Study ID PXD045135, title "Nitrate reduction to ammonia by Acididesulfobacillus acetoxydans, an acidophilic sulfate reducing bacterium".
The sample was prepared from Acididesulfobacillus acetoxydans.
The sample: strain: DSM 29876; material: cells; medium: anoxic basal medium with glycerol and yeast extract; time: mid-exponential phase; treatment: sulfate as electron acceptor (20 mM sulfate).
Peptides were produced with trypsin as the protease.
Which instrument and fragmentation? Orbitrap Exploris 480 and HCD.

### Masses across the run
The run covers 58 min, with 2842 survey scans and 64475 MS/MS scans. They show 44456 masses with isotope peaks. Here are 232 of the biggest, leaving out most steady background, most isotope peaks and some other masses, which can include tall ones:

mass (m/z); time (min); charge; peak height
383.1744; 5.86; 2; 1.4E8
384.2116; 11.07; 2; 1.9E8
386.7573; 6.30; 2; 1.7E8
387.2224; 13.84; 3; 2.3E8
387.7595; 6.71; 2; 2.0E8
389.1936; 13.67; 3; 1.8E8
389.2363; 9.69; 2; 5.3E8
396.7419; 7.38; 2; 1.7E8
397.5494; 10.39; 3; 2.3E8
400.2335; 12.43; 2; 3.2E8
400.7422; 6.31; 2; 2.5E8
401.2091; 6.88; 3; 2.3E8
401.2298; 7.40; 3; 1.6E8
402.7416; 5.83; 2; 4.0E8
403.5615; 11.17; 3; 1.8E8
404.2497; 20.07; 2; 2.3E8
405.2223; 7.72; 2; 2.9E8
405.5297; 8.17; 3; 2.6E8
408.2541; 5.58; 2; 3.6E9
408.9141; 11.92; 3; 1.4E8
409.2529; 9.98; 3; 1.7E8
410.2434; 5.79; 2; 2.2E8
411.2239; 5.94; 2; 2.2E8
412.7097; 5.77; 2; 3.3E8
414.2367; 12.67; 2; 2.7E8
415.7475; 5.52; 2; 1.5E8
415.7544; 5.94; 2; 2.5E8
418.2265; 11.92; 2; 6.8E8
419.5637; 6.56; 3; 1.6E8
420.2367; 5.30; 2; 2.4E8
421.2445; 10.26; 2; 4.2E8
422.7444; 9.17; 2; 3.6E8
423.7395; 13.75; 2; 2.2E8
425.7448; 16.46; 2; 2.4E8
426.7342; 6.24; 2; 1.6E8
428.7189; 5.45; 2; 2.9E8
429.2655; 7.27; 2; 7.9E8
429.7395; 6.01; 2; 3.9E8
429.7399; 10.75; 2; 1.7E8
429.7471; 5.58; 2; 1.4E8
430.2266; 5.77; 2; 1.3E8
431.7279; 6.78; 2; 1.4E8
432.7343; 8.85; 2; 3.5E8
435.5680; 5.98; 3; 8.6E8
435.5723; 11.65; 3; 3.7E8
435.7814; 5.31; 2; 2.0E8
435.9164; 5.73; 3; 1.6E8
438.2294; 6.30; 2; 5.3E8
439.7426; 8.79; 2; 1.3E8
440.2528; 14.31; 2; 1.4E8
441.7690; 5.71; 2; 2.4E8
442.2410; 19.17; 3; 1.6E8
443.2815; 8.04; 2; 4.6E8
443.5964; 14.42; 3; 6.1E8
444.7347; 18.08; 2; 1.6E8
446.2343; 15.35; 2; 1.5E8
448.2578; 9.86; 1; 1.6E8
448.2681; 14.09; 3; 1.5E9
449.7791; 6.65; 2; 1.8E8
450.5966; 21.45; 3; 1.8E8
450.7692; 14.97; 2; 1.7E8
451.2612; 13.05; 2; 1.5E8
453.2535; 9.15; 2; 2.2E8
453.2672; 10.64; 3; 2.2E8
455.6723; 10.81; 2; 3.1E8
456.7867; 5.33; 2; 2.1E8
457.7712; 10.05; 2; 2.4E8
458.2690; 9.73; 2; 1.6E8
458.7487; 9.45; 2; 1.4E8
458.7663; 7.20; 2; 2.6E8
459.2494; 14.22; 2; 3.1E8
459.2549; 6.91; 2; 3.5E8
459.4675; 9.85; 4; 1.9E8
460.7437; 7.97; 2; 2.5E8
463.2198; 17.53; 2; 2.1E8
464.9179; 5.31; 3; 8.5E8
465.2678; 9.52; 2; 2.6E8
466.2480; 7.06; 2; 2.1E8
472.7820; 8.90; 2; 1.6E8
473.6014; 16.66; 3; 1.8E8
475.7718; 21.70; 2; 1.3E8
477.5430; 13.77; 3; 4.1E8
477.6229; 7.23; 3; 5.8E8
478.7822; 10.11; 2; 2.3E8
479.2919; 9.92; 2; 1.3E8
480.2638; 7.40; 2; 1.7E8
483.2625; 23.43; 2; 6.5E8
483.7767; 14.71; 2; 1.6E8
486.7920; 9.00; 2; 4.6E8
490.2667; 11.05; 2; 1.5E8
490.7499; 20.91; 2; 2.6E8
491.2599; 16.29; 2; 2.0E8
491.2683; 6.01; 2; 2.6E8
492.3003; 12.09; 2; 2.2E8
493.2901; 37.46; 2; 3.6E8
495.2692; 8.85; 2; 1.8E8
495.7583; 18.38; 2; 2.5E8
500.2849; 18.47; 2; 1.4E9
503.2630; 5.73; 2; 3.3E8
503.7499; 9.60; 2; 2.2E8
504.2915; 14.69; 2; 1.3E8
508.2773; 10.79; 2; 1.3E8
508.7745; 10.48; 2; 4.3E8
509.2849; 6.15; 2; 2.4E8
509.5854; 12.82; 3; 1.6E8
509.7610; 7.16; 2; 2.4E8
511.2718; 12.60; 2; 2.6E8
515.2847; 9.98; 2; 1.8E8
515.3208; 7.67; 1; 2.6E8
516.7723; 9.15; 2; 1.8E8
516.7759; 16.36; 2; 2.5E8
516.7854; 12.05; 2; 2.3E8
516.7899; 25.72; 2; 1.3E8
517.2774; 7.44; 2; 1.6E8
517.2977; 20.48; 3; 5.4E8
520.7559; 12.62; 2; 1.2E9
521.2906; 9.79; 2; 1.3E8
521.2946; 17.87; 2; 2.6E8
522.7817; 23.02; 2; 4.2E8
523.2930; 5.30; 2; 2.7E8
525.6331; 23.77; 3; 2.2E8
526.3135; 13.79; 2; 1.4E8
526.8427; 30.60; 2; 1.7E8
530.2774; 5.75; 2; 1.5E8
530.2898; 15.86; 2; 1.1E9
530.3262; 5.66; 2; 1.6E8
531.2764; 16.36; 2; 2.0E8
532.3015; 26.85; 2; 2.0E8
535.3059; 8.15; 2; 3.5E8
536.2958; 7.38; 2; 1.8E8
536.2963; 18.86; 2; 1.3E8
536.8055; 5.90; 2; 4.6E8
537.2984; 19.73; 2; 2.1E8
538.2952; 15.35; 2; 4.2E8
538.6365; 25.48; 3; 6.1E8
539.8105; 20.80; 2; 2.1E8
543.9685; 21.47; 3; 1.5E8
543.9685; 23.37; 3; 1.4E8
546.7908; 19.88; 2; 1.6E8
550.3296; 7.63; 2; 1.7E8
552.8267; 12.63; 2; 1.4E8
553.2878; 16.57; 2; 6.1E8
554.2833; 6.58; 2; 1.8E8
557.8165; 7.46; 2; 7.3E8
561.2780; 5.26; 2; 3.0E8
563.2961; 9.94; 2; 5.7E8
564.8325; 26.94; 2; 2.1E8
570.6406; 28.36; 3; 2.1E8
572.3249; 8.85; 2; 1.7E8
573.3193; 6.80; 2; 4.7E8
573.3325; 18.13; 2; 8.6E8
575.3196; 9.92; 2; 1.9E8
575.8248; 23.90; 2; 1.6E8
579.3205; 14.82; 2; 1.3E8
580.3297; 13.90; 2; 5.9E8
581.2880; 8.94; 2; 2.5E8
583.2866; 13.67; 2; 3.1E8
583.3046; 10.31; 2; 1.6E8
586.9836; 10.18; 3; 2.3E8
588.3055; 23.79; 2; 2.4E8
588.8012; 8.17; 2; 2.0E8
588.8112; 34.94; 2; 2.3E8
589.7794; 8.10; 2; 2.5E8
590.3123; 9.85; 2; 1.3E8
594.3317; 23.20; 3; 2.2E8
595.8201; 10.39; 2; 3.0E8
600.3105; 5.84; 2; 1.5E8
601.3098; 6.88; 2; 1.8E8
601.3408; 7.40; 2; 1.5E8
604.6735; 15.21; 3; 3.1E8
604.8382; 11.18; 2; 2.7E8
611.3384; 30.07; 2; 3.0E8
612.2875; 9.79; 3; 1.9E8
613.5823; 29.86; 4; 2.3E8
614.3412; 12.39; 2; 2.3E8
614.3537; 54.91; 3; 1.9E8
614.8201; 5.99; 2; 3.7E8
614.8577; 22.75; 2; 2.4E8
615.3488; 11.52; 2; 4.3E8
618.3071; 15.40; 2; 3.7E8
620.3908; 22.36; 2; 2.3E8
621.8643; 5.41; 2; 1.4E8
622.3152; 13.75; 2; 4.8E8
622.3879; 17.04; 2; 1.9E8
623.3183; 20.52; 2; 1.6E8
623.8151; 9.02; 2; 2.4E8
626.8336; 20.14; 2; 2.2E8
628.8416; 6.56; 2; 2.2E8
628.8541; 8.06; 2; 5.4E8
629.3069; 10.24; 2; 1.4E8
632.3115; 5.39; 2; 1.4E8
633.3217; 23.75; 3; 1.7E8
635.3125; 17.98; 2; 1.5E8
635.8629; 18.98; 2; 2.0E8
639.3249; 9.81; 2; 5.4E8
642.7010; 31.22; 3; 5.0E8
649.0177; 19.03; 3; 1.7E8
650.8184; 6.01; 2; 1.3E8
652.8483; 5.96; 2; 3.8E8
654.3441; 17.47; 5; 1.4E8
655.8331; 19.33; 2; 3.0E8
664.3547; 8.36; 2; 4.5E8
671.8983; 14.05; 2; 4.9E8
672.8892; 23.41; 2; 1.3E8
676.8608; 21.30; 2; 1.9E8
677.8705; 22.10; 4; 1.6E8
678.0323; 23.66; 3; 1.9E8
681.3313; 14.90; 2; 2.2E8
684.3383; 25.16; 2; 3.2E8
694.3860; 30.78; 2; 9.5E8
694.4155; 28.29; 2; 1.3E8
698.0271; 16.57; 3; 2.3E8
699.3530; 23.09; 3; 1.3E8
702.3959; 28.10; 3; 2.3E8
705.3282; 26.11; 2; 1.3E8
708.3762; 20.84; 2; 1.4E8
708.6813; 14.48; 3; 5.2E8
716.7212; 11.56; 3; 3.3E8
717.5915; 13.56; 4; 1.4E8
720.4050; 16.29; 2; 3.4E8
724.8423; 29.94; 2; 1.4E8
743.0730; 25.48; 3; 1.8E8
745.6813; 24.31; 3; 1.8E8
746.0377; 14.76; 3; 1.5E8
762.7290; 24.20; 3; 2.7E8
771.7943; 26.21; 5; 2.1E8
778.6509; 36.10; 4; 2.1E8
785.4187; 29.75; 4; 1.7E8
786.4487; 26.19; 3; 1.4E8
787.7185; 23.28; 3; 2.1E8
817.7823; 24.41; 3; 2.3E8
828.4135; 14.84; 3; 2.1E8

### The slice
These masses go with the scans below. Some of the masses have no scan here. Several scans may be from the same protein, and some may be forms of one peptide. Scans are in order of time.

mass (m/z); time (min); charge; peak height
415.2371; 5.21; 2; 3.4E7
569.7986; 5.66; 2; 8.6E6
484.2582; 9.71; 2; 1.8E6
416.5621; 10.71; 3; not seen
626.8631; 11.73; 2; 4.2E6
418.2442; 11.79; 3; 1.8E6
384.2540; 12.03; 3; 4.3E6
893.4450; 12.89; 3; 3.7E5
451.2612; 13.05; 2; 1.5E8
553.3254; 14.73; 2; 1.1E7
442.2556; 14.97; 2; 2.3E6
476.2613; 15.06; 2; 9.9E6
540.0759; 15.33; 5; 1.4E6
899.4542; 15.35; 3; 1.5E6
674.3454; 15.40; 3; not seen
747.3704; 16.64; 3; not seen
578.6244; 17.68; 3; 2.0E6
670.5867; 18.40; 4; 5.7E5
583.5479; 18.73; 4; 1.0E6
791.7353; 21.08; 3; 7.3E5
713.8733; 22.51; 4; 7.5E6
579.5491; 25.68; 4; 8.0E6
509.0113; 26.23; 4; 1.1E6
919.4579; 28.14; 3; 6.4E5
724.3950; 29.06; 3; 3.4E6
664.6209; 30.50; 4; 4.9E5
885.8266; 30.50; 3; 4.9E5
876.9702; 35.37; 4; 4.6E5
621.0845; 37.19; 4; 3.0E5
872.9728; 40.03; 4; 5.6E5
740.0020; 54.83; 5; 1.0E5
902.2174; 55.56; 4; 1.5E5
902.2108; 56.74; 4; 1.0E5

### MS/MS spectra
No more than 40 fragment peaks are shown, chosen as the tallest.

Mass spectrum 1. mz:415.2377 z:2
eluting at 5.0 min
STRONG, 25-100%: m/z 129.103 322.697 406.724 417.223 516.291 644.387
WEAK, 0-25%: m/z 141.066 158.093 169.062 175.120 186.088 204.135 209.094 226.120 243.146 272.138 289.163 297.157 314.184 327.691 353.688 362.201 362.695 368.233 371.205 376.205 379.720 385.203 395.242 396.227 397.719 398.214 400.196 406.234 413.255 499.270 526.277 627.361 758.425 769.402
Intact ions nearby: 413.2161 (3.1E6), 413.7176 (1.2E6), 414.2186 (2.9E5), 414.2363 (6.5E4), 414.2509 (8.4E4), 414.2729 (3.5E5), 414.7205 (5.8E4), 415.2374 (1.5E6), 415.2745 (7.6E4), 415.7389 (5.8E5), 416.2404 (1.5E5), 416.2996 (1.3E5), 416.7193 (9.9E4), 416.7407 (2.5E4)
Peak labels: a2 158.093; b2-NH3 169.062; y1 175.120; b2 186.088; NK internal 243.146; y2-NH3 272.138; y2 289.163; b3-NH3 297.157; b3 314.184; y5^2 322.697; y6-NH3^2 371.205; y6^2 379.720; b4-H2O 395.242; b4-NH3 396.227; y3-NH3 400.196; parent-H2O^2 406.234; parent-NH3^2 406.724; b4 413.255; y3 417.223; y4 516.291; y5-NH3 627.361; y5 644.387; y6 758.425
Top hit: ANKVQNR
How sure: high
Source protein: CRISPR type III-B/RAMP module-associated protein Cmr5 (DEACI_0429, A0A8S0WHN3)

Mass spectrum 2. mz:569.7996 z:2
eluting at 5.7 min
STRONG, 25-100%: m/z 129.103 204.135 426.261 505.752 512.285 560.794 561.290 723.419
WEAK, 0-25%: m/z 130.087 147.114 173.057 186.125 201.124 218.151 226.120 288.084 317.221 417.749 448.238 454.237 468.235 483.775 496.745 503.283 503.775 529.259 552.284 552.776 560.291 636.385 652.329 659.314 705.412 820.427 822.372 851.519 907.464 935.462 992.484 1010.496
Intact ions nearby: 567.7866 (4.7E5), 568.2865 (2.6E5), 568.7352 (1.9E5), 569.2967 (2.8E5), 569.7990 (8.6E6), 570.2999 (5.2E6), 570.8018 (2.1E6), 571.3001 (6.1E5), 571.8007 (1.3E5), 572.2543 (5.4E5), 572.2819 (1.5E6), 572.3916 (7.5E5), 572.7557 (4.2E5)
Peak labels: y1-H2O 129.103; y1-NH3 130.087; y1 147.114; b2 173.057; y2-H2O 186.125; y2 204.135; b3 288.084; y3 317.221; y7-NH3^2 417.749; y7^2 426.261; b8^2 468.235; y8^2 483.775; b9^2 496.745; y9-H2O^2 503.283; y9-NH3^2 503.775; y9^2 512.285; parent-H2O^2 560.794; parent-NH3^2 561.290; y5 636.385; b6 659.314; y6-H2O 705.412; y6 723.419; b7 822.372; y7 851.519; a8 907.464; b8 935.462; b9 992.484
Top hit: DGDKSRYLGK
How sure: high
Source protein: Enolase (eno, A0A8S0W6A8)

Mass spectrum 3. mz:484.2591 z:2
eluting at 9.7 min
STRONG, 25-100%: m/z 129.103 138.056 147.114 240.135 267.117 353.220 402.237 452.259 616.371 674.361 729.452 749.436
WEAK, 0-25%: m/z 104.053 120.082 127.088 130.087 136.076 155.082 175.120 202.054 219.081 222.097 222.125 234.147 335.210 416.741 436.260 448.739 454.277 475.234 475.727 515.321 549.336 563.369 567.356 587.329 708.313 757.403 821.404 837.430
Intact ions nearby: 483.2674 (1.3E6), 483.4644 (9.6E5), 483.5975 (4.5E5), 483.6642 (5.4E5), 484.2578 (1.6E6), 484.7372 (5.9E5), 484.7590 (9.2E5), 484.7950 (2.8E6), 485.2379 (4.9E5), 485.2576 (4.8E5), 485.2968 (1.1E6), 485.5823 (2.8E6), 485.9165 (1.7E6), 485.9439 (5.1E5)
Peak labels: immonium M 104.053; immonium F 120.082; y1-H2O 129.103; y1-NH3 130.087; y1 147.114; b2-CH4SO 155.082; b2 219.081; y7-CH4SO^2 416.741; y7^2 448.739; parent-CH4SO^2 452.259; y4 563.369; b6 708.313; y6 749.436; b7-CH4SO 757.403; b7 821.404
Top hit: AM(+15.99)ADRFLK
How sure: high
Source protein: Regulator of K+ conductance, C-terminal (DEACI_1335, A0A8S0WF54)

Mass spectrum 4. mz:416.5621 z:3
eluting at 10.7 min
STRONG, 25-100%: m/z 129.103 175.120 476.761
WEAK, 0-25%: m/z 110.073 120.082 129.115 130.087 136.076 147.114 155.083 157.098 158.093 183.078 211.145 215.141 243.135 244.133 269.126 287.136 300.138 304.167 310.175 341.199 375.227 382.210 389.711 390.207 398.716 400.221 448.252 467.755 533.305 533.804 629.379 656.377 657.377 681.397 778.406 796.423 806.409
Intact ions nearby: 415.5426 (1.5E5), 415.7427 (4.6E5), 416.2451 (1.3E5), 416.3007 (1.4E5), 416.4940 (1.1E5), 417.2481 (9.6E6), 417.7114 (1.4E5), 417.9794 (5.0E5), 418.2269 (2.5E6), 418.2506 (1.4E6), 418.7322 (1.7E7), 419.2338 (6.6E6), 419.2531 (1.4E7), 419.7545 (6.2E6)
Peak labels: y1-H2O 129.103; y1-NH3 130.087; immonium Y 136.076; y1 147.114; a2 155.083; b2 183.078; y2 310.175; y5^2 341.199; y6-H2O^2 389.711; y6-NH3^2 390.207; y6^2 398.716; y7^2 448.252; y8-H2O^2 467.755; y8^2 476.761; y9^2 533.305; y9^2 13C 533.804; y5 681.397; y6-H2O 778.406; y6 796.423
Top hit: (-17.03)-QALGVDDKKYK
How sure: high
Source protein: CRISPR type III-B/RAMP module-associated protein Cmr5 (DEACI_0429, A0A8S0WHN3)

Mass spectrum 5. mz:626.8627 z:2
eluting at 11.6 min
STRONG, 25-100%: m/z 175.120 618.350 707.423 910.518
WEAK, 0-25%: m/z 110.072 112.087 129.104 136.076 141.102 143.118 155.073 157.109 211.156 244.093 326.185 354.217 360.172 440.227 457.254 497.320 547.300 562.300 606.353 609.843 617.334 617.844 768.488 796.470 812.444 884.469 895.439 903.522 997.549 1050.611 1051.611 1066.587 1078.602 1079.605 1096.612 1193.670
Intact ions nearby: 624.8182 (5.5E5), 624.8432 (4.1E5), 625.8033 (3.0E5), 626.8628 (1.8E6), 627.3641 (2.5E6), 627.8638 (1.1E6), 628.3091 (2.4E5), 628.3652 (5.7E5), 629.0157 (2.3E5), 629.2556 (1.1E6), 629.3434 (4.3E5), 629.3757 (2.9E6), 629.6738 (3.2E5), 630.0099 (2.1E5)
Peak labels: immonium R-NH3 112.087; y1-H2O 157.109; y1 175.120; EN internal 244.093; y3-NH3 326.185; y4-NH3 440.227; y4 457.254; b4 497.320; parent-NH3^2 618.350; b7 796.470; y8 884.469; b8 910.518; y9 997.549; a10 1050.611; b10 1078.602; y10-NH3 1079.605; y10 1096.612
Top hit: RVIQLGENPAR
How sure: high
Source protein: Exo-alpha-sialidase (DEACI_2063, A0A8S0Y4R9)

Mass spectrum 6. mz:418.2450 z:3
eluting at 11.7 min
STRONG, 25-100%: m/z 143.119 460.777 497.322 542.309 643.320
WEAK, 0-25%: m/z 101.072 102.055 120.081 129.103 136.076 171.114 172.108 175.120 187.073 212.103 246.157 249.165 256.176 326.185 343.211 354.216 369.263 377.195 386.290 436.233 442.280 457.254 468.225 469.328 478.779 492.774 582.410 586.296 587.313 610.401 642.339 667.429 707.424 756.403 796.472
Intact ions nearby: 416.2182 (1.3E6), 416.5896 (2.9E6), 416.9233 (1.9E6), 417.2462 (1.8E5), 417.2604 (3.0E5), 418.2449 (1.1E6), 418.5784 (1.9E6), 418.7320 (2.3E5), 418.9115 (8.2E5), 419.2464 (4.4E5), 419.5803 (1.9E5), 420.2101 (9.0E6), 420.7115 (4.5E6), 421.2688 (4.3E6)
The same neutral mass as scan 5, in a different charge state and at about the same time. Recurring here: that scan's b4, b7, y1 and y4.
Peak labels: immonium Q 101.072; immonium E 102.055; y3^2 172.108; y1 175.120; y2 246.157; b4^2 249.165; b2 256.176; y3-NH3 326.185; y3 343.211; b3 369.263; y4 457.254; a4 469.328; b4 497.322; a5 582.410; y5 586.296; b5 610.401; y6 643.320; b6 667.429; y7 756.403; b7 796.472
Top hit: RVIQLGENPAR
How sure: high
Source protein: Exo-alpha-sialidase (DEACI_2063, A0A8S0Y4R9)

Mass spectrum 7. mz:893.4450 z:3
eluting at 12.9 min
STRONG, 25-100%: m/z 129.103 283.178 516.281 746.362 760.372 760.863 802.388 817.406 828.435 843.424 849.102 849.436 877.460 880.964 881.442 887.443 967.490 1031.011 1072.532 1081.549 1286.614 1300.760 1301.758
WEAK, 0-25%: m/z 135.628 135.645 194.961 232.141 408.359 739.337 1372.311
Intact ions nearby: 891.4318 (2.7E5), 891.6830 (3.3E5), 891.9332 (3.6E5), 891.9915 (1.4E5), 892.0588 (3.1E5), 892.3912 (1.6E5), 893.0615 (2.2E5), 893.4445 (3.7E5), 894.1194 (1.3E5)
Peak labels: no assignments
Top hit: unknown

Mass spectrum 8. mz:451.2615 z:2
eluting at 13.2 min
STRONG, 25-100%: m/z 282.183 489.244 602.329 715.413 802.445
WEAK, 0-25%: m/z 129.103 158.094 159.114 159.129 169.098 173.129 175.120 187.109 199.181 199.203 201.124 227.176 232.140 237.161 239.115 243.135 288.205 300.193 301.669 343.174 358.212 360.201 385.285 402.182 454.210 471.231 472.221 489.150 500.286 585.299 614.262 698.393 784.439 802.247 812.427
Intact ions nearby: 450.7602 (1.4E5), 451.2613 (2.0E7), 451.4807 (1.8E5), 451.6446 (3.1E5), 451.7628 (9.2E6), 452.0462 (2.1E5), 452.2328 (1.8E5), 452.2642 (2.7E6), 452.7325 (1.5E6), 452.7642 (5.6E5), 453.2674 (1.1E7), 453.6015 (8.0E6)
Peak labels: y1-NH3 158.094; a2 159.114; b2-H2O 169.098; SL-CO internal 173.129; y1 175.120; b2 187.109; LI-CO internal 199.181; SL internal 201.124; LI internal 227.176; y2 232.140; IE internal 243.135; b3-H2O 282.183; b3 300.193; y5^2 301.669; y3-NH3 343.174; y6^2 358.212; y3 360.201; y4-H2O 471.231; y4-NH3 472.221; y4 489.244; y5-NH3 585.299; y5 602.329; y6-NH3 698.393; y6 715.413; y7-H2O 784.439; y7 802.445
Top hit: VSLIEQGR
How sure: high
Source protein: CRISPR type III-B/RAMP module-associated protein Cmr5 (DEACI_0429, A0A8S0WHN3)

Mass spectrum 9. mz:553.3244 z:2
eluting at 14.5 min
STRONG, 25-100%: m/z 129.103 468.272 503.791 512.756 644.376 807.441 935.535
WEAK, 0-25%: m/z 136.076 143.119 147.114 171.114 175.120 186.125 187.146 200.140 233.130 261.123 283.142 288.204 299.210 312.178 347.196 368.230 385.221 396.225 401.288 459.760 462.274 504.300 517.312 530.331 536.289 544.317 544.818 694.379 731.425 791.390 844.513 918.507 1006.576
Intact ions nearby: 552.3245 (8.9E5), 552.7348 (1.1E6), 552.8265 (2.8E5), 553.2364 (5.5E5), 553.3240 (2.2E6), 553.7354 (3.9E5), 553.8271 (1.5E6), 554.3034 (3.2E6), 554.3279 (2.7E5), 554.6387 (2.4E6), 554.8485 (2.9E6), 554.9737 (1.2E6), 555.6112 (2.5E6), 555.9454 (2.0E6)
Peak labels: immonium Y 136.076; a2 143.119; b2 171.114; y1 175.120; AK internal 200.140; y2 288.204; b3 299.210; y3 401.288; y7-NH3^2 459.760; b4 462.274; y7^2 468.272; y8^2 503.791; y4 530.331; parent-H2O^2 544.317; y5 644.376; y6 807.441; y7-NH3 918.507; y7 935.535; y8 1006.576
Top hit: VAKYNELLR
How sure: high
Source protein: Enolase (eno, A0A8S0W6A8)

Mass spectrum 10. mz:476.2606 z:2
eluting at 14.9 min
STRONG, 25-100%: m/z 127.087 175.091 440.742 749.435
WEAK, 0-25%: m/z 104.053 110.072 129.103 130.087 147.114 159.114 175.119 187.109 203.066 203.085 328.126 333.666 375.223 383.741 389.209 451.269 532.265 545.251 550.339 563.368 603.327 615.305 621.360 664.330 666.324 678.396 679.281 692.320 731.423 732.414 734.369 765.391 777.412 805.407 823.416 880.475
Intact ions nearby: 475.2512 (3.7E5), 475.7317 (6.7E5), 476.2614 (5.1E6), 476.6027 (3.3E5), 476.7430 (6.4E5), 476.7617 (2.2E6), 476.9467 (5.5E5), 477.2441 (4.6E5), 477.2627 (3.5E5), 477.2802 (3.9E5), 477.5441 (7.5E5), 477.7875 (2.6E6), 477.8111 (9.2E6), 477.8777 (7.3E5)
Compared with scan 3, the neutral mass is about 16.00 Da lighter. Shared peaks include that scan's y1, y4 and y6. Moved by the same mass, divided by the ion's charge: that scan's b2 to 203.085, b6 to 692.320, b7 to 805.407, y7^2 to 440.742.
Peak labels: immonium M 104.053; y1-H2O 129.103; y1-NH3 130.087; y1 147.114; a2 175.091; b2 203.085; y6^2 375.223; y7^2 440.742; b5 545.251; y4 563.368; a6 664.330; y5 678.396; b6 692.320; y6-H2O 731.423; y6-NH3 732.414; y6 749.435; a7 777.412; b7 805.407; y7 880.475
Top hit: AMADRFLK
How sure: high
Source protein: Regulator of K+ conductance, C-terminal (DEACI_1335, A0A8S0WF54)

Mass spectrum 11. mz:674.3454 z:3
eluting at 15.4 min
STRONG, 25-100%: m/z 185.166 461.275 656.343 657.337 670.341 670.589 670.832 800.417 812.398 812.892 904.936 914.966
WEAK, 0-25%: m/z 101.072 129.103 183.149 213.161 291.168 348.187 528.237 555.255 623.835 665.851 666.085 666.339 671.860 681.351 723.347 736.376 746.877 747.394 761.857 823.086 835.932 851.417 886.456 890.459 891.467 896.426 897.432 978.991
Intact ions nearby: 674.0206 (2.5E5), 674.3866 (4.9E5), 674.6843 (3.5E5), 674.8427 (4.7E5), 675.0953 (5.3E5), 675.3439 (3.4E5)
Peak labels: immonium Q 101.072; y1-H2O 129.103; a2 185.166; b2 213.161; y11^2 623.835; y12^2 681.351; y13^2 746.877; y14^2 812.398; y16-NH3^2 896.426; y16^2 904.936
Top hit: VIGQMMDGYAARQPERAK
How sure: fairly high
Source protein: Exo-alpha-sialidase (DEACI_2063, A0A8S0Y4R9)

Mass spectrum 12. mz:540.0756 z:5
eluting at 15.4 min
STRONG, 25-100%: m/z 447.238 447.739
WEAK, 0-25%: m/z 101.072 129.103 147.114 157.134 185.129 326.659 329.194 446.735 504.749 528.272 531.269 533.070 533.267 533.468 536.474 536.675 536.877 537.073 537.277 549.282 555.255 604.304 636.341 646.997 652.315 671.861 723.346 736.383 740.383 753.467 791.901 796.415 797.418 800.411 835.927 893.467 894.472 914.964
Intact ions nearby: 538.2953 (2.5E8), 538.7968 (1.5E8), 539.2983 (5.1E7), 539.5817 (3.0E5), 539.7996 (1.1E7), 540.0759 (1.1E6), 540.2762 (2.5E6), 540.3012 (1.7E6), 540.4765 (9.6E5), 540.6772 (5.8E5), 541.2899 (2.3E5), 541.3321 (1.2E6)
Peak labels: a1 101.072; y1-H2O 129.103; y1 147.114; b6-NH3^2 326.659; TAR internal 329.194; b10-H2O^2 504.749; parent-H2O^5 536.474; parent-NH3^5 536.675; parent-NH3^5 13C 536.877; parent-NH3^5 13C2 537.073; parent-NH3^5 13C3 537.277; b5-NH3 555.255; b12-H2O^2 604.304; y11^2 636.341; b6-NH3 652.315; y12^2 671.861; b7-NH3 723.346; y13^2 736.383; y14-NH3^2 791.901; y14^2 800.411; y15^2 835.927; y17^2 914.964
Top hit: QTARDPAQGTAQEAAEEARRESVPK
How sure: fairly high
Source protein: Exo-alpha-sialidase (DEACI_2063, A0A8S0Y4R9)

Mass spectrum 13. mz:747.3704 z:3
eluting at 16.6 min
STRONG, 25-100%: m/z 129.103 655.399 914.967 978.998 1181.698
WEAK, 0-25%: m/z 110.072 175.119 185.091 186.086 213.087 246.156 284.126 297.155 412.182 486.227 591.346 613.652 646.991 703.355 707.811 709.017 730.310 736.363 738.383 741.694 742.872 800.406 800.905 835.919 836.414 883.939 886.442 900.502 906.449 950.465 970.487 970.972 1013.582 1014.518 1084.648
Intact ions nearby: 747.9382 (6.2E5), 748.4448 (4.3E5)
Relative to scan 12, the neutral mass is about 456.25 Da lighter. Shared peaks include scan 12's y14^2, y15^2 and y17^2.
Peak labels: y1-H2O 129.103; a2 185.091; b2 213.087; b3 284.126; PAQ internal 297.155; b4 412.182; EEAR internal 486.227; parent-NH3^3 741.694; y14^2 800.406; y14^2 13C 800.905; y15^2 835.919; y15^2 13C 836.414; y16^2 886.442; y17-NH3^2 906.449; y17^2 914.967; y18-NH3^2 970.487; y18^2 978.998; y19^2 1014.518
Top hit: DPAQGTAQEAAEEARRESVPK
How sure: fairly high
Source protein: Exo-alpha-sialidase (DEACI_2063, A0A8S0Y4R9)

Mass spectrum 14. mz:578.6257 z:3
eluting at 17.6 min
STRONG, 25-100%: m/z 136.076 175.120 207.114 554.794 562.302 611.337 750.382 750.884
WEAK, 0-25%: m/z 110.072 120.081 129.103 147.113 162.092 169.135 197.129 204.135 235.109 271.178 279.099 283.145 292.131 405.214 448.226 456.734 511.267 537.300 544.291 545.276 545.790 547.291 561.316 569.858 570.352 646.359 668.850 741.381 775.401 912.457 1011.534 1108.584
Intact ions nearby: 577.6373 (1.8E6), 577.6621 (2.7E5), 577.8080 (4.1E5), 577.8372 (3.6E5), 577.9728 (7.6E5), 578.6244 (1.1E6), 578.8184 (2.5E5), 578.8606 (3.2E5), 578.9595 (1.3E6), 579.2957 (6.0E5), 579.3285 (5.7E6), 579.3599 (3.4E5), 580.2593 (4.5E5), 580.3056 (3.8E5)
Peak labels: immonium H 110.072; immonium F 120.081; y1-H2O 129.103; immonium Y 136.076; y1 147.113; PV-CO internal 169.135; PV internal 197.129; a2 207.114; b2 235.109; YD internal 279.099; y8-NH3^2 448.226; y8^2 456.734; y10-H2O^2 545.790; y10^2 554.794; y11^2 611.337; y6 646.359; y12^2 668.850; y13-H2O^2 741.381; y13^2 750.382; y13^2 13C 750.884; y7 775.401; y8 912.457; y9 1011.534; y10 1108.584
Top hit: SFYDLPVHEGKEGQK
How sure: high
Source protein: Exo-alpha-sialidase (DEACI_2063, A0A8S0Y4R9)

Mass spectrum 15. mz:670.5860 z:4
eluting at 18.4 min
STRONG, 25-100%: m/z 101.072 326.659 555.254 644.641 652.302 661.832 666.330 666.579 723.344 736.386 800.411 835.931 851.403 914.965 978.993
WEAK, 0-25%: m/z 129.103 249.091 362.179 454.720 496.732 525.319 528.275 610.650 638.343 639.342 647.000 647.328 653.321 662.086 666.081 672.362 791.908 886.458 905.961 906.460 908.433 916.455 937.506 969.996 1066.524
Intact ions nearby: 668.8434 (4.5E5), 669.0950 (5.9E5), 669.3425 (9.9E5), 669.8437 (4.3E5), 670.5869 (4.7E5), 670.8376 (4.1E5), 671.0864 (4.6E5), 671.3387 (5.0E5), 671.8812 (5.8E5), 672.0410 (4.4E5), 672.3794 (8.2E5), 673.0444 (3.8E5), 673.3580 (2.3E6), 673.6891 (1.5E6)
Compared with scan 12, this peptide measures about 17.03 Da lighter. The peaks in common include that scan's y13^2, y14^2, y15^2 and y17^2.
Peak labels: immonium Q 101.072; y1-H2O 129.103; b6^2 326.659; b7^2 362.179; b9^2 454.720; b10-NH3^2 496.732; b5 555.254; b6 652.302; parent-H2O^4 666.081; parent-NH3^4 666.330; parent-NH3^4 13C 666.579; b7 723.344; y13^2 736.386; y14-NH3^2 791.908; y14^2 800.411; y15^2 835.931; b8 851.403; y16^2 886.458; y17-H2O^2 905.961; y17-NH3^2 906.460; b9 908.433; y17^2 914.965; y18-H2O^2 969.996; y18^2 978.993
Top hit: (-17.03)-QTARDPAQGTAQEAAEEARRESVPK
How sure: fairly high
Source protein: Exo-alpha-sialidase (DEACI_2063, A0A8S0Y4R9)

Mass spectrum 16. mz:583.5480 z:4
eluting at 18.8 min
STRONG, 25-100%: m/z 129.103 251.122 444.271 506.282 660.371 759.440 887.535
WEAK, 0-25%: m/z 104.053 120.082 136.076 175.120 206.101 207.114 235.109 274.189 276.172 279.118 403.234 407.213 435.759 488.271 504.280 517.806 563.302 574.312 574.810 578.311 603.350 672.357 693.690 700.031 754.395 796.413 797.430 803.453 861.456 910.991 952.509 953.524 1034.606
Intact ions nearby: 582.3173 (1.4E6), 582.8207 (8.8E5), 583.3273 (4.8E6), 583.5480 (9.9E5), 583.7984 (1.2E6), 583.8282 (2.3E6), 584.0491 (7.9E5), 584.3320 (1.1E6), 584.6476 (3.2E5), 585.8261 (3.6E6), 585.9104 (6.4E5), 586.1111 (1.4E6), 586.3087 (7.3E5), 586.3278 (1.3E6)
Peak labels: immonium M 104.053; y1-H2O 129.103; immonium Y 136.076; a2 207.114; b2 235.109; y6 796.413; y15^2 861.456; y16^2 910.991; y8 952.509
Top hit: AYEM(+15.99)VEEAKQALGVDDKKYK
How sure: fairly high
Source protein: CRISPR type III-B/RAMP module-associated protein Cmr5 (DEACI_0429, A0A8S0WHN3)
Likely also present: MFKVGVTEVR [z=2] - y1 175.120; y2 274.189; b2 279.118; b3 407.213; y4 504.280; b4 506.282; b5 563.302; y6 660.371; y7 759.440; y8 887.535

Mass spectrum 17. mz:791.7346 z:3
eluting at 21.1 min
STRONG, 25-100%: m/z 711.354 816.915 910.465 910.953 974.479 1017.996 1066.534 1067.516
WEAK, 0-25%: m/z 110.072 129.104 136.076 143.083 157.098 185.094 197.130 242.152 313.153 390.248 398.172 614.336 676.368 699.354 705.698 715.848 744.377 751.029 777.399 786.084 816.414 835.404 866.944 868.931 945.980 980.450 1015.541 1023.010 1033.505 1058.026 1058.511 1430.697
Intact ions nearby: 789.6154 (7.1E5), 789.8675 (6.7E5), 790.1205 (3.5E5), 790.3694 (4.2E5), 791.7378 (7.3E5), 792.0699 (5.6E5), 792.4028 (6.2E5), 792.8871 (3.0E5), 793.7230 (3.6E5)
Peak labels: b2 143.083; PS-CO internal 157.098; PS internal 185.094; VP internal 197.130; b3 242.152; PSGA internal 313.153; y3 390.248; D(-18.01)GDK internal 398.172; y11^2 614.336; y21^3 711.354; y22^3 744.377; y15^2 816.414; y15^2 13C 816.915; y16^2 866.944; y17^2 910.465; y18^2 945.980; y19^2 974.479; y20^2 1017.996; y21-NH3^2 1058.026; y21^2 1066.534
Top hit: AAVPSGASTGAFEAVELRD(-18.01)GDKSR
How sure: very low
Not ruled out: AAVPSGASTGAFEAVELRDGD(-18.01)KSR (very low); AAVPSGASTGAFEAVE(-18.01)LRDGDKSR (very low)
Too few site-determining ions to place the modification firmly.
Source protein: Enolase (eno, A0A8S0W6A8), if the peptide is right

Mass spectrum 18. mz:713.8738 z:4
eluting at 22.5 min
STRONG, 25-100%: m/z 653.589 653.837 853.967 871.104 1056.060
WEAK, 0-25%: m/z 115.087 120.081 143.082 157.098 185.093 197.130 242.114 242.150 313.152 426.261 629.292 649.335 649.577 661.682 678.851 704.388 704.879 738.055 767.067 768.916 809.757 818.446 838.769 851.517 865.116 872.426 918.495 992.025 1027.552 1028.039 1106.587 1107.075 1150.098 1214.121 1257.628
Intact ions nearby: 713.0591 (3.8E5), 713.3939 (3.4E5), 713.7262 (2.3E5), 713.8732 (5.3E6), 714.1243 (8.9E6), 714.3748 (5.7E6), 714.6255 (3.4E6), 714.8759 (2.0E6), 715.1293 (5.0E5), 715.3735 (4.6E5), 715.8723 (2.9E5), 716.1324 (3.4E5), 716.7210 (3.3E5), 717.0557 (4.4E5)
Peak labels: a2 115.087; immonium F 120.081; b2 143.082; PS-CO internal 157.098; PS internal 185.093; VP internal 197.130; PSG internal 242.114; b3 242.150; PSGA internal 313.152; y7^2 426.261; y25^4 653.589; y25^4 13C 653.837; y17^3 661.682; y12^2 704.388; y20^3 738.055; y21^3 767.067; y13^2 768.916; y23^3 809.757; y14^2 818.446; y24^3 838.769; y7 851.517; y15^2 853.967; y25^3 871.104; y16^2 918.495; y17^2 992.025; y18^2 1027.552; y19^2 1056.060; y20^2 1106.587; y21^2 1150.098; y23^2 1214.121; y24^2 1257.628
Top hit: AAVPSGASTGAFEAVELRDGDKSRYLGK
How sure: high
Source protein: Enolase (eno, A0A8S0W6A8)

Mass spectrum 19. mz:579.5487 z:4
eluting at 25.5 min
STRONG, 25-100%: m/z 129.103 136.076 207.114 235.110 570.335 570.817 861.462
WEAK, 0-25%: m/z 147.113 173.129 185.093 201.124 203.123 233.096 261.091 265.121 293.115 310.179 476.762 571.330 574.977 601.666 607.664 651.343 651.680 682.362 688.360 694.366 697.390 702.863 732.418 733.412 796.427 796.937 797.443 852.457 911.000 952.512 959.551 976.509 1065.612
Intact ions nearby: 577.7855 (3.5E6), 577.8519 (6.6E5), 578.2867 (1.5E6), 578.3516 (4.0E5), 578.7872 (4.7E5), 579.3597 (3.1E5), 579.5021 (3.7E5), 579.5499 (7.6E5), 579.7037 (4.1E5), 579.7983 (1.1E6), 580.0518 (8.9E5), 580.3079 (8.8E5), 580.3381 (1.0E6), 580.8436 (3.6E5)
Against scan 16, this peptide measures about 16.00 Da lighter. The peaks in common include scan 16's b2, y6, y8, y15^2 and y16^2.
Peak labels: y1-H2O 129.103; immonium Y 136.076; y1 147.113; a2 207.114; EM-CO internal 233.096; b2 235.110; EM internal 261.091; YE-CO internal 265.121; YE internal 293.115; y2 310.179; y8^2 476.762; y16^3 607.664; y17^3 651.343; y17^3 13C 651.680; y18^3 694.366; y13^2 732.418; y6 796.427; y14^2 796.937; y14^2 13C 797.443; y15-H2O^2 852.457; y15^2 861.462; y16^2 911.000; y8 952.512; y17^2 976.509; y9 1065.612
Top hit: AYEMVEEAKQALGVDDKKYK
How sure: high
Source protein: CRISPR type III-B/RAMP module-associated protein Cmr5 (DEACI_0429, A0A8S0WHN3)

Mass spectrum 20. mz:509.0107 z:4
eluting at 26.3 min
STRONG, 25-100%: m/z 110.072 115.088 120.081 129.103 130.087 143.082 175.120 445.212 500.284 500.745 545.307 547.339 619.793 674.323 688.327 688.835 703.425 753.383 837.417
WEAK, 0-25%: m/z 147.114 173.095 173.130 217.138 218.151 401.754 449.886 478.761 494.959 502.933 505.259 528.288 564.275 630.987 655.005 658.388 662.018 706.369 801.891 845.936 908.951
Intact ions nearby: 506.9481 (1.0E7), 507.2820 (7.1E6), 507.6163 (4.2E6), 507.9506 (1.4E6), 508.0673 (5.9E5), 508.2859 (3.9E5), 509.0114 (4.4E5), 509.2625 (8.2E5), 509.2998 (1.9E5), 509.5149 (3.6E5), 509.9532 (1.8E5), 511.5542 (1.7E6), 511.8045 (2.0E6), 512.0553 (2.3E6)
Peak labels: immonium H 110.072; a2 115.088; y1-H2O 129.103; y1-NH3 130.087; b2 143.082; y1 147.114; y2 218.151; y6 545.307; y18^3 630.987; y7 658.388; b13^2 688.327; b13^2 13C 688.835; b16^2 801.891
Top hit: AAAESVGLPLYQHLGGVNAK with a calcium ion in place of two protons (+37.947 Da) (unlocalised)
How sure: low
Source protein: Enolase (eno, A0A8S0W6A8), if the peptide is right

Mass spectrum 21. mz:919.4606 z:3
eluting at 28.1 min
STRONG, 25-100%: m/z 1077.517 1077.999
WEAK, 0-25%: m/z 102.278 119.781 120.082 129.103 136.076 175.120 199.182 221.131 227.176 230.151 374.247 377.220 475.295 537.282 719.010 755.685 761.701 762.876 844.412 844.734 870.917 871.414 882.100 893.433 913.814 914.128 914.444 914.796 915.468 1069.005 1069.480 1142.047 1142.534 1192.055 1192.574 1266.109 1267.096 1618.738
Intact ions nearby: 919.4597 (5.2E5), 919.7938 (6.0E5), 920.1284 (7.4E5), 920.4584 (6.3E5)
Peak labels: immonium F 120.082; immonium Y 136.076; y1 175.120; a2 199.182; b2 227.176; b3 374.247; b4 475.295; y5 537.282; y14^2 762.876; y16^2 870.917; y22^2 1192.055
Top hit: IIFTKPNSDTDGRVIGQMMDGYAAR
How sure: fairly high
Source protein: Exo-alpha-sialidase (DEACI_2063, A0A8S0Y4R9)

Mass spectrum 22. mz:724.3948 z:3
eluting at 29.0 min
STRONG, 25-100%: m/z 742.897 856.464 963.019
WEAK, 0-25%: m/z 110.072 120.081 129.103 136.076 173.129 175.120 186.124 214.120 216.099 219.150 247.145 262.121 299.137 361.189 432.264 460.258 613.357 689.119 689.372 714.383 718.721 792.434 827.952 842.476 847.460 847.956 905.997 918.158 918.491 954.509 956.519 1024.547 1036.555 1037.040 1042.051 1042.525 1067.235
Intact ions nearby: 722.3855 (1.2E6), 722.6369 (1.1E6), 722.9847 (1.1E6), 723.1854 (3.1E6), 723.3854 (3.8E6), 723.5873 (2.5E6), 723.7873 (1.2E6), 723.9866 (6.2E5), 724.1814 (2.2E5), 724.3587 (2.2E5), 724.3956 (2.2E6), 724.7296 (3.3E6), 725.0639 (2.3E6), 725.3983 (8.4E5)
Peak labels: immonium F 120.081; y1 175.120; NV-CO internal 186.124; NV internal 214.120; a2 219.150; b2 247.145; FN internal 262.121; b3 361.189; a4 432.264; b4 460.258; y10^2 613.357; y12^2 714.383; parent-NH3^3 718.721; y13^2 742.897; y14^2 792.434; y15^2 827.952; y7 842.476; y16-H2O^2 847.460; y16-NH3^2 847.956; y16^2 856.464; y17^2 905.997; y18-NH3^2 954.509; y18^2 963.019; y19^2 1036.555
Top hit: VFNVGAVGSDNIRPQELLSR
How sure: high
Source protein: Exo-alpha-sialidase (DEACI_2063, A0A8S0Y4R9)

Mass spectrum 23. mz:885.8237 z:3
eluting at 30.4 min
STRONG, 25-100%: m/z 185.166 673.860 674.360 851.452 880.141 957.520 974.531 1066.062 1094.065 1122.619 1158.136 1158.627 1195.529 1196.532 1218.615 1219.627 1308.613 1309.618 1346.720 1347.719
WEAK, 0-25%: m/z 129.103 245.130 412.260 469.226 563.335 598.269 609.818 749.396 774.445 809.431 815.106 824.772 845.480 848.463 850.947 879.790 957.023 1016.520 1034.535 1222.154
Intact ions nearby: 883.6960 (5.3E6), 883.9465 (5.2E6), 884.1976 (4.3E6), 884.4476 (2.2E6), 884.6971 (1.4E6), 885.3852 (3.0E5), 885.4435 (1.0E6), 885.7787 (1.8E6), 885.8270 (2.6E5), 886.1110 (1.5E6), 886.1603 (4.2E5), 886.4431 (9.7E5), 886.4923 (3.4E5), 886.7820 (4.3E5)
Peak labels: a2 185.166; b4 412.260; y4 563.335; y6 749.396; y22^3 815.106; y7 848.463; parent-NH3^3 880.141; y18^2 1016.520; y9 1034.535; y19^2 1066.062; y20^2 1122.619; y21^2 1158.136; y22^2 1222.154
Top hit: LVQALVKRPSLTGEEGEVADFLQR
How sure: fairly high
Source protein: Peptidase M20 (DEACI_1360, A0A8S0WFG8)
Likely also present: MVHTPWNEEAIPFQEAAEIGTRK [z=3] - b4 469.226; y9 974.531; b10 1195.529; b11 1308.613; y12 1346.720

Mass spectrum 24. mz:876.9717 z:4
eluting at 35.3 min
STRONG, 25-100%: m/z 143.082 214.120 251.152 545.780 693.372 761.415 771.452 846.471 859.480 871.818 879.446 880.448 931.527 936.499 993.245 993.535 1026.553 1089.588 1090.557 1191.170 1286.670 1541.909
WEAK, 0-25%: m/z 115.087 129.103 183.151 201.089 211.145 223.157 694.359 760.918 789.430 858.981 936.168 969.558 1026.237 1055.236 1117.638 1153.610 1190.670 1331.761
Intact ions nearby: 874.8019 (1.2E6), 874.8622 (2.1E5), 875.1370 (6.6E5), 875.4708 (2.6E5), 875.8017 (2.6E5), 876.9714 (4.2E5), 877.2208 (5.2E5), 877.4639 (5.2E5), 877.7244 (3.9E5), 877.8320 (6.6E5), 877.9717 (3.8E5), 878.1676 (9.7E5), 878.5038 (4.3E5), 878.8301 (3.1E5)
Peak labels: a2 115.087; y1-H2O 129.103; b2 143.082; b3 214.120; y10^2 545.780; y26^3 936.168; y26^3 13C 936.499; y10-CH4SO 1026.553; y10 1090.557; y12 1286.670
Top hit: AAAESVGLPLYQHLGGVNAKELPVPM(+15.99)MNILNGGK
How sure: low
Not ruled out: AAAESVGLPLYQHLGGVNAKELPVPMM(+15.99)NILNGGK (very low)
Too few site-determining ions to place the modification firmly.
Source protein: Enolase (eno, A0A8S0W6A8), if the peptide is right
Likely also present: HLSNGLAWPIPITLSVSKEQAAGLK [z=3] - b2 251.152; b7 693.372; y9 931.527; b10 1089.588; y13 1331.761; y15 1541.909

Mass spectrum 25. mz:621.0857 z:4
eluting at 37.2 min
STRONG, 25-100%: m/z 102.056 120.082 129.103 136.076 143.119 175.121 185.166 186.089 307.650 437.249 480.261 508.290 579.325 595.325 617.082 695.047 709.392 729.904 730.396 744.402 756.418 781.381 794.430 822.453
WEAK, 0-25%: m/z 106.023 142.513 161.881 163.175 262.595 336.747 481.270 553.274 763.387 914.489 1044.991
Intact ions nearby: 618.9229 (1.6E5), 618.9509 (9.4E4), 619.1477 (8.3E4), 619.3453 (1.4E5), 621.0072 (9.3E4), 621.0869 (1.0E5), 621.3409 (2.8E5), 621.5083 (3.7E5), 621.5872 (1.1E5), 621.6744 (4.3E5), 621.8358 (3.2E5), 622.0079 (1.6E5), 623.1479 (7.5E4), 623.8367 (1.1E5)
Peak labels: immonium E 102.056; immonium Y 136.076; a2 143.119; y1 175.121; y3 437.249; y4 508.290; y5 595.325; b12^2 729.904; y7-H2O 763.387; y7 781.381; b13^2 794.430; b8-NH3 914.489
Top hit: VAKYNELLRIEEELGESAVYR
How sure: fairly high
Source protein: Enolase (eno, A0A8S0W6A8)

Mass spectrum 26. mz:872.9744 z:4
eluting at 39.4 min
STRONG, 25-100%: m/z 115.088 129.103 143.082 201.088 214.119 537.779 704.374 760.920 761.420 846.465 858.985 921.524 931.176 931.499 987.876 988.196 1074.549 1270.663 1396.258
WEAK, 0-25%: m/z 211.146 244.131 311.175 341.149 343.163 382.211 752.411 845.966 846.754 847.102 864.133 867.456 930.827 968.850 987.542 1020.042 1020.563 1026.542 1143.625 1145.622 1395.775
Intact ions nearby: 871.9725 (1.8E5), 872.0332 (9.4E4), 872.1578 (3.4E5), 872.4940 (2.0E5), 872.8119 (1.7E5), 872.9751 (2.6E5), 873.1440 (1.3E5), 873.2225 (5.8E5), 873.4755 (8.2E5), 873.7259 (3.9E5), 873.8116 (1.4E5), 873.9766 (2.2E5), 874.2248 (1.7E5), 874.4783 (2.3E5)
Peak labels: a2 115.088; y1-H2O 129.103; b2 143.082; b3 214.119; y3-NH3 244.131; b4 343.163; y10^2 537.779; PLYQHL internal 752.411; y8 846.465; y26^3 930.827; y28^3 987.542; y28^3 13C 987.876; y20^2 1020.042; y29^3 1020.563; y10 1074.549; y12 1270.663
Top hit: AAAESVGLPLYQHLGGVNAKELPVPMMNILNGGK
How sure: fairly high
Source protein: Enolase (eno, A0A8S0W6A8)

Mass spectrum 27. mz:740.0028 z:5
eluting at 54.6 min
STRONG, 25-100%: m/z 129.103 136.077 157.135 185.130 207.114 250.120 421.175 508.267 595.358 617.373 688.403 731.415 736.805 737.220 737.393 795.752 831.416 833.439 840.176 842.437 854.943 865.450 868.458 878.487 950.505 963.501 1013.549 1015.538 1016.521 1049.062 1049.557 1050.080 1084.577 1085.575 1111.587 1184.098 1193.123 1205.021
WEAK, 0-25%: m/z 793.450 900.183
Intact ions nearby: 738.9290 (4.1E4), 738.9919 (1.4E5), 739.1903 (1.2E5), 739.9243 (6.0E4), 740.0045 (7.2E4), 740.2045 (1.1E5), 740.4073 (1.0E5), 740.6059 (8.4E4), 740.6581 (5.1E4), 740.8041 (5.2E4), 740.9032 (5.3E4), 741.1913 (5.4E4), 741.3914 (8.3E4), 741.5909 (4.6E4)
Peak labels: y1-H2O 129.103; immonium Y 136.077; b4 421.175; b10^2 508.267; PGKQIA internal 595.358; y6 617.373; y7 688.403; b8 831.416; y15-NH3^2 833.439; y18^2 1013.549; b10 1015.538; y19^2 1049.062; y19^2 13C 1049.557; y20^2 1084.577; b11-NH3 1111.587; y22-NH3^2 1184.098
Top hit: AGYEPGKQIALAIDTAATELYRDGIYNLAGEGVKK
How sure: low
Source protein: Enolase (eno, A0A8S0W6A8), if the peptide is right

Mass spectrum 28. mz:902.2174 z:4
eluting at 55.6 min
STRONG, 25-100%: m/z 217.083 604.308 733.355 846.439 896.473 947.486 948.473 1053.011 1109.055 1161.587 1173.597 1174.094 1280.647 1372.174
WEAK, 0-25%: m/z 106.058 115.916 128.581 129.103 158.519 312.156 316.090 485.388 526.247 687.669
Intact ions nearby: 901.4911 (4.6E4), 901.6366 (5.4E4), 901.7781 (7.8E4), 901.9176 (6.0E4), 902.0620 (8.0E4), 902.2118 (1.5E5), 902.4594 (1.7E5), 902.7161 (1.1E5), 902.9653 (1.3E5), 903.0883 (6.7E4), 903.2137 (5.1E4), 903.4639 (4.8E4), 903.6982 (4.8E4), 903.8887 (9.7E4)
Peak labels: b2 217.083; b3-H2O 312.156; y6 604.308; y7 733.355; y8 846.439; y9 947.486; b20^2 1109.055; y11 1161.587; b21^2 1173.597; b21^2 13C 1174.094; b23^2 1280.647; b25-NH3^2 1372.174
Top hit: SEISDVYAREILDSRGNPTIEVDVTLEDGSLGR
How sure: fairly high
Source protein: Enolase (eno, A0A8S0W6A8)

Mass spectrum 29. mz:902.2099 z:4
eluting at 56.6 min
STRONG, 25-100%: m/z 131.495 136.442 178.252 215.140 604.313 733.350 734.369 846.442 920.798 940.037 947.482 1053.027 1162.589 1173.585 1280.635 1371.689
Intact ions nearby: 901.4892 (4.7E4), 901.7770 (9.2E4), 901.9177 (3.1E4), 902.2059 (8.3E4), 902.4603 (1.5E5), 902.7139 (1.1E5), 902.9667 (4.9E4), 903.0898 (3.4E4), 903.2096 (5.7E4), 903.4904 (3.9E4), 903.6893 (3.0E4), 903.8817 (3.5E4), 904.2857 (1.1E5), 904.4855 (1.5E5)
The same precursor as scan 28. Shared peaks include that scan's b21^2, b23^2, y6, y7, y8 and y9.
Peak labels: TI internal 215.140; y6 604.313; y7 733.350; y8 846.442; b25^3 920.798; y9 947.482; b21^2 1173.585; b23^2 1280.635; y13-H2O 1371.689
Top hit: SEISDVYAREILDSRGNPTIEVDVTLEDGSLGR
How sure: low
Source protein: Enolase (eno, A0A8S0W6A8), if the peptide is right

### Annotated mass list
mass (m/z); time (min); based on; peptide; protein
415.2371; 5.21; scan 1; ANKVQNR; CRISPR type III-B/RAMP module-associated protein Cmr5 (A0A8S0WHN3)
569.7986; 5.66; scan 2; DGDKSRYLGK; eno
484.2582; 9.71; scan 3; AM(+15.99)ADRFLK; Regulator of K+ conductance, C-terminal (A0A8S0WF54)
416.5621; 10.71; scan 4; (-17.03)-QALGVDDKKYK; CRISPR type III-B/RAMP module-associated protein Cmr5 (A0A8S0WHN3)
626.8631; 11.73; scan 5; RVIQLGENPAR; Exo-alpha-sialidase (A0A8S0Y4R9)
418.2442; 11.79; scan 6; RVIQLGENPAR; Exo-alpha-sialidase (A0A8S0Y4R9)
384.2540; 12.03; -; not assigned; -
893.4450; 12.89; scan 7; not assigned; -
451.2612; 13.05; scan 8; VSLIEQGR; CRISPR type III-B/RAMP module-associated protein Cmr5 (A0A8S0WHN3)
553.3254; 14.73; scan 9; VAKYNELLR; eno
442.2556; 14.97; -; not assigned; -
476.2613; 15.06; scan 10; AMADRFLK; Regulator of K+ conductance, C-terminal (A0A8S0WF54)
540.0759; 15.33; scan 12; QTARDPAQGTAQEAAEEARRESVPK; Exo-alpha-sialidase (A0A8S0Y4R9)
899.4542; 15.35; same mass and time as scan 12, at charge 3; QTARDPAQGTAQEAAEEARRESVPK; Exo-alpha-sialidase (A0A8S0Y4R9)
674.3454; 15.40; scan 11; VIGQMMDGYAARQPERAK; Exo-alpha-sialidase (A0A8S0Y4R9)
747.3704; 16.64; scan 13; DPAQGTAQEAAEEARRESVPK; Exo-alpha-sialidase (A0A8S0Y4R9)
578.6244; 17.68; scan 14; SFYDLPVHEGKEGQK; Exo-alpha-sialidase (A0A8S0Y4R9)
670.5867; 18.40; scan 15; (-17.03)-QTARDPAQGTAQEAAEEARRESVPK; Exo-alpha-sialidase (A0A8S0Y4R9)
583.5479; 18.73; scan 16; AYEM(+15.99)VEEAKQALGVDDKKYK; CRISPR type III-B/RAMP module-associated protein Cmr5 (A0A8S0WHN3)
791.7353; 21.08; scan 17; AAVPSGASTGAFEAVELRD(-18.01)GDKSR (only a guess); eno, if the peptide is right
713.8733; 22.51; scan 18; AAVPSGASTGAFEAVELRDGDKSRYLGK; eno
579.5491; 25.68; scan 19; AYEMVEEAKQALGVDDKKYK; CRISPR type III-B/RAMP module-associated protein Cmr5 (A0A8S0WHN3)
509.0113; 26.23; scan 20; AAAESVGLPLYQHLGGVNAK plus a calcium ion in place of two protons (+37.947 Da), site not determined (only a guess); eno, if the peptide is right
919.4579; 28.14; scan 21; IIFTKPNSDTDGRVIGQMMDGYAAR; Exo-alpha-sialidase (A0A8S0Y4R9)
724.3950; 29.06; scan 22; VFNVGAVGSDNIRPQELLSR; Exo-alpha-sialidase (A0A8S0Y4R9)
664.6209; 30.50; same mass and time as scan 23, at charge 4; LVQALVKRPSLTGEEGEVADFLQR; Peptidase M20 (A0A8S0WFG8)
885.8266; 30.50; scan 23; LVQALVKRPSLTGEEGEVADFLQR; Peptidase M20 (A0A8S0WFG8)
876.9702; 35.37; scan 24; AAAESVGLPLYQHLGGVNAKELPVPM(+15.99)MNILNGGK (only a guess); eno, if the peptide is right
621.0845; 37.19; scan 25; VAKYNELLRIEEELGESAVYR; eno
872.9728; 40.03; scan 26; AAAESVGLPLYQHLGGVNAKELPVPMMNILNGGK; eno
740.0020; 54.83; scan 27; AGYEPGKQIALAIDTAATELYRDGIYNLAGEGVKK (uncertain); eno, if the peptide is right
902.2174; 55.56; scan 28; SEISDVYAREILDSRGNPTIEVDVTLEDGSLGR; eno
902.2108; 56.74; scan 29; SEISDVYAREILDSRGNPTIEVDVTLEDGSLGR (uncertain); eno, if the peptide is right

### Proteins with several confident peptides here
- Scans 1, 4, 8, 16 and 19: 4 peptides of CRISPR type III-B/RAMP module-associated protein Cmr5 (DEACI_0429, A0A8S0WHN3). These scans cover residues 2-16 and 20-39 of its 142 residues.
- Scans 2, 9, 18, 25, 26 and 28: 6 peptides of Enolase (eno, A0A8S0W6A8). These scans cover residues 2-62, 121-154 and 398-418 of its 425 residues. Scans 17, 20, 24, 27 and 29 may belong here too.
- Scans 5, 6, 11, 12, 13, 14, 15, 21 and 22: 7 peptides of Exo-alpha-sialidase (DEACI_2063, A0A8S0Y4R9). These scans cover residues 163-193, 242-272, 358-382 and 447-461 of its 463 residues.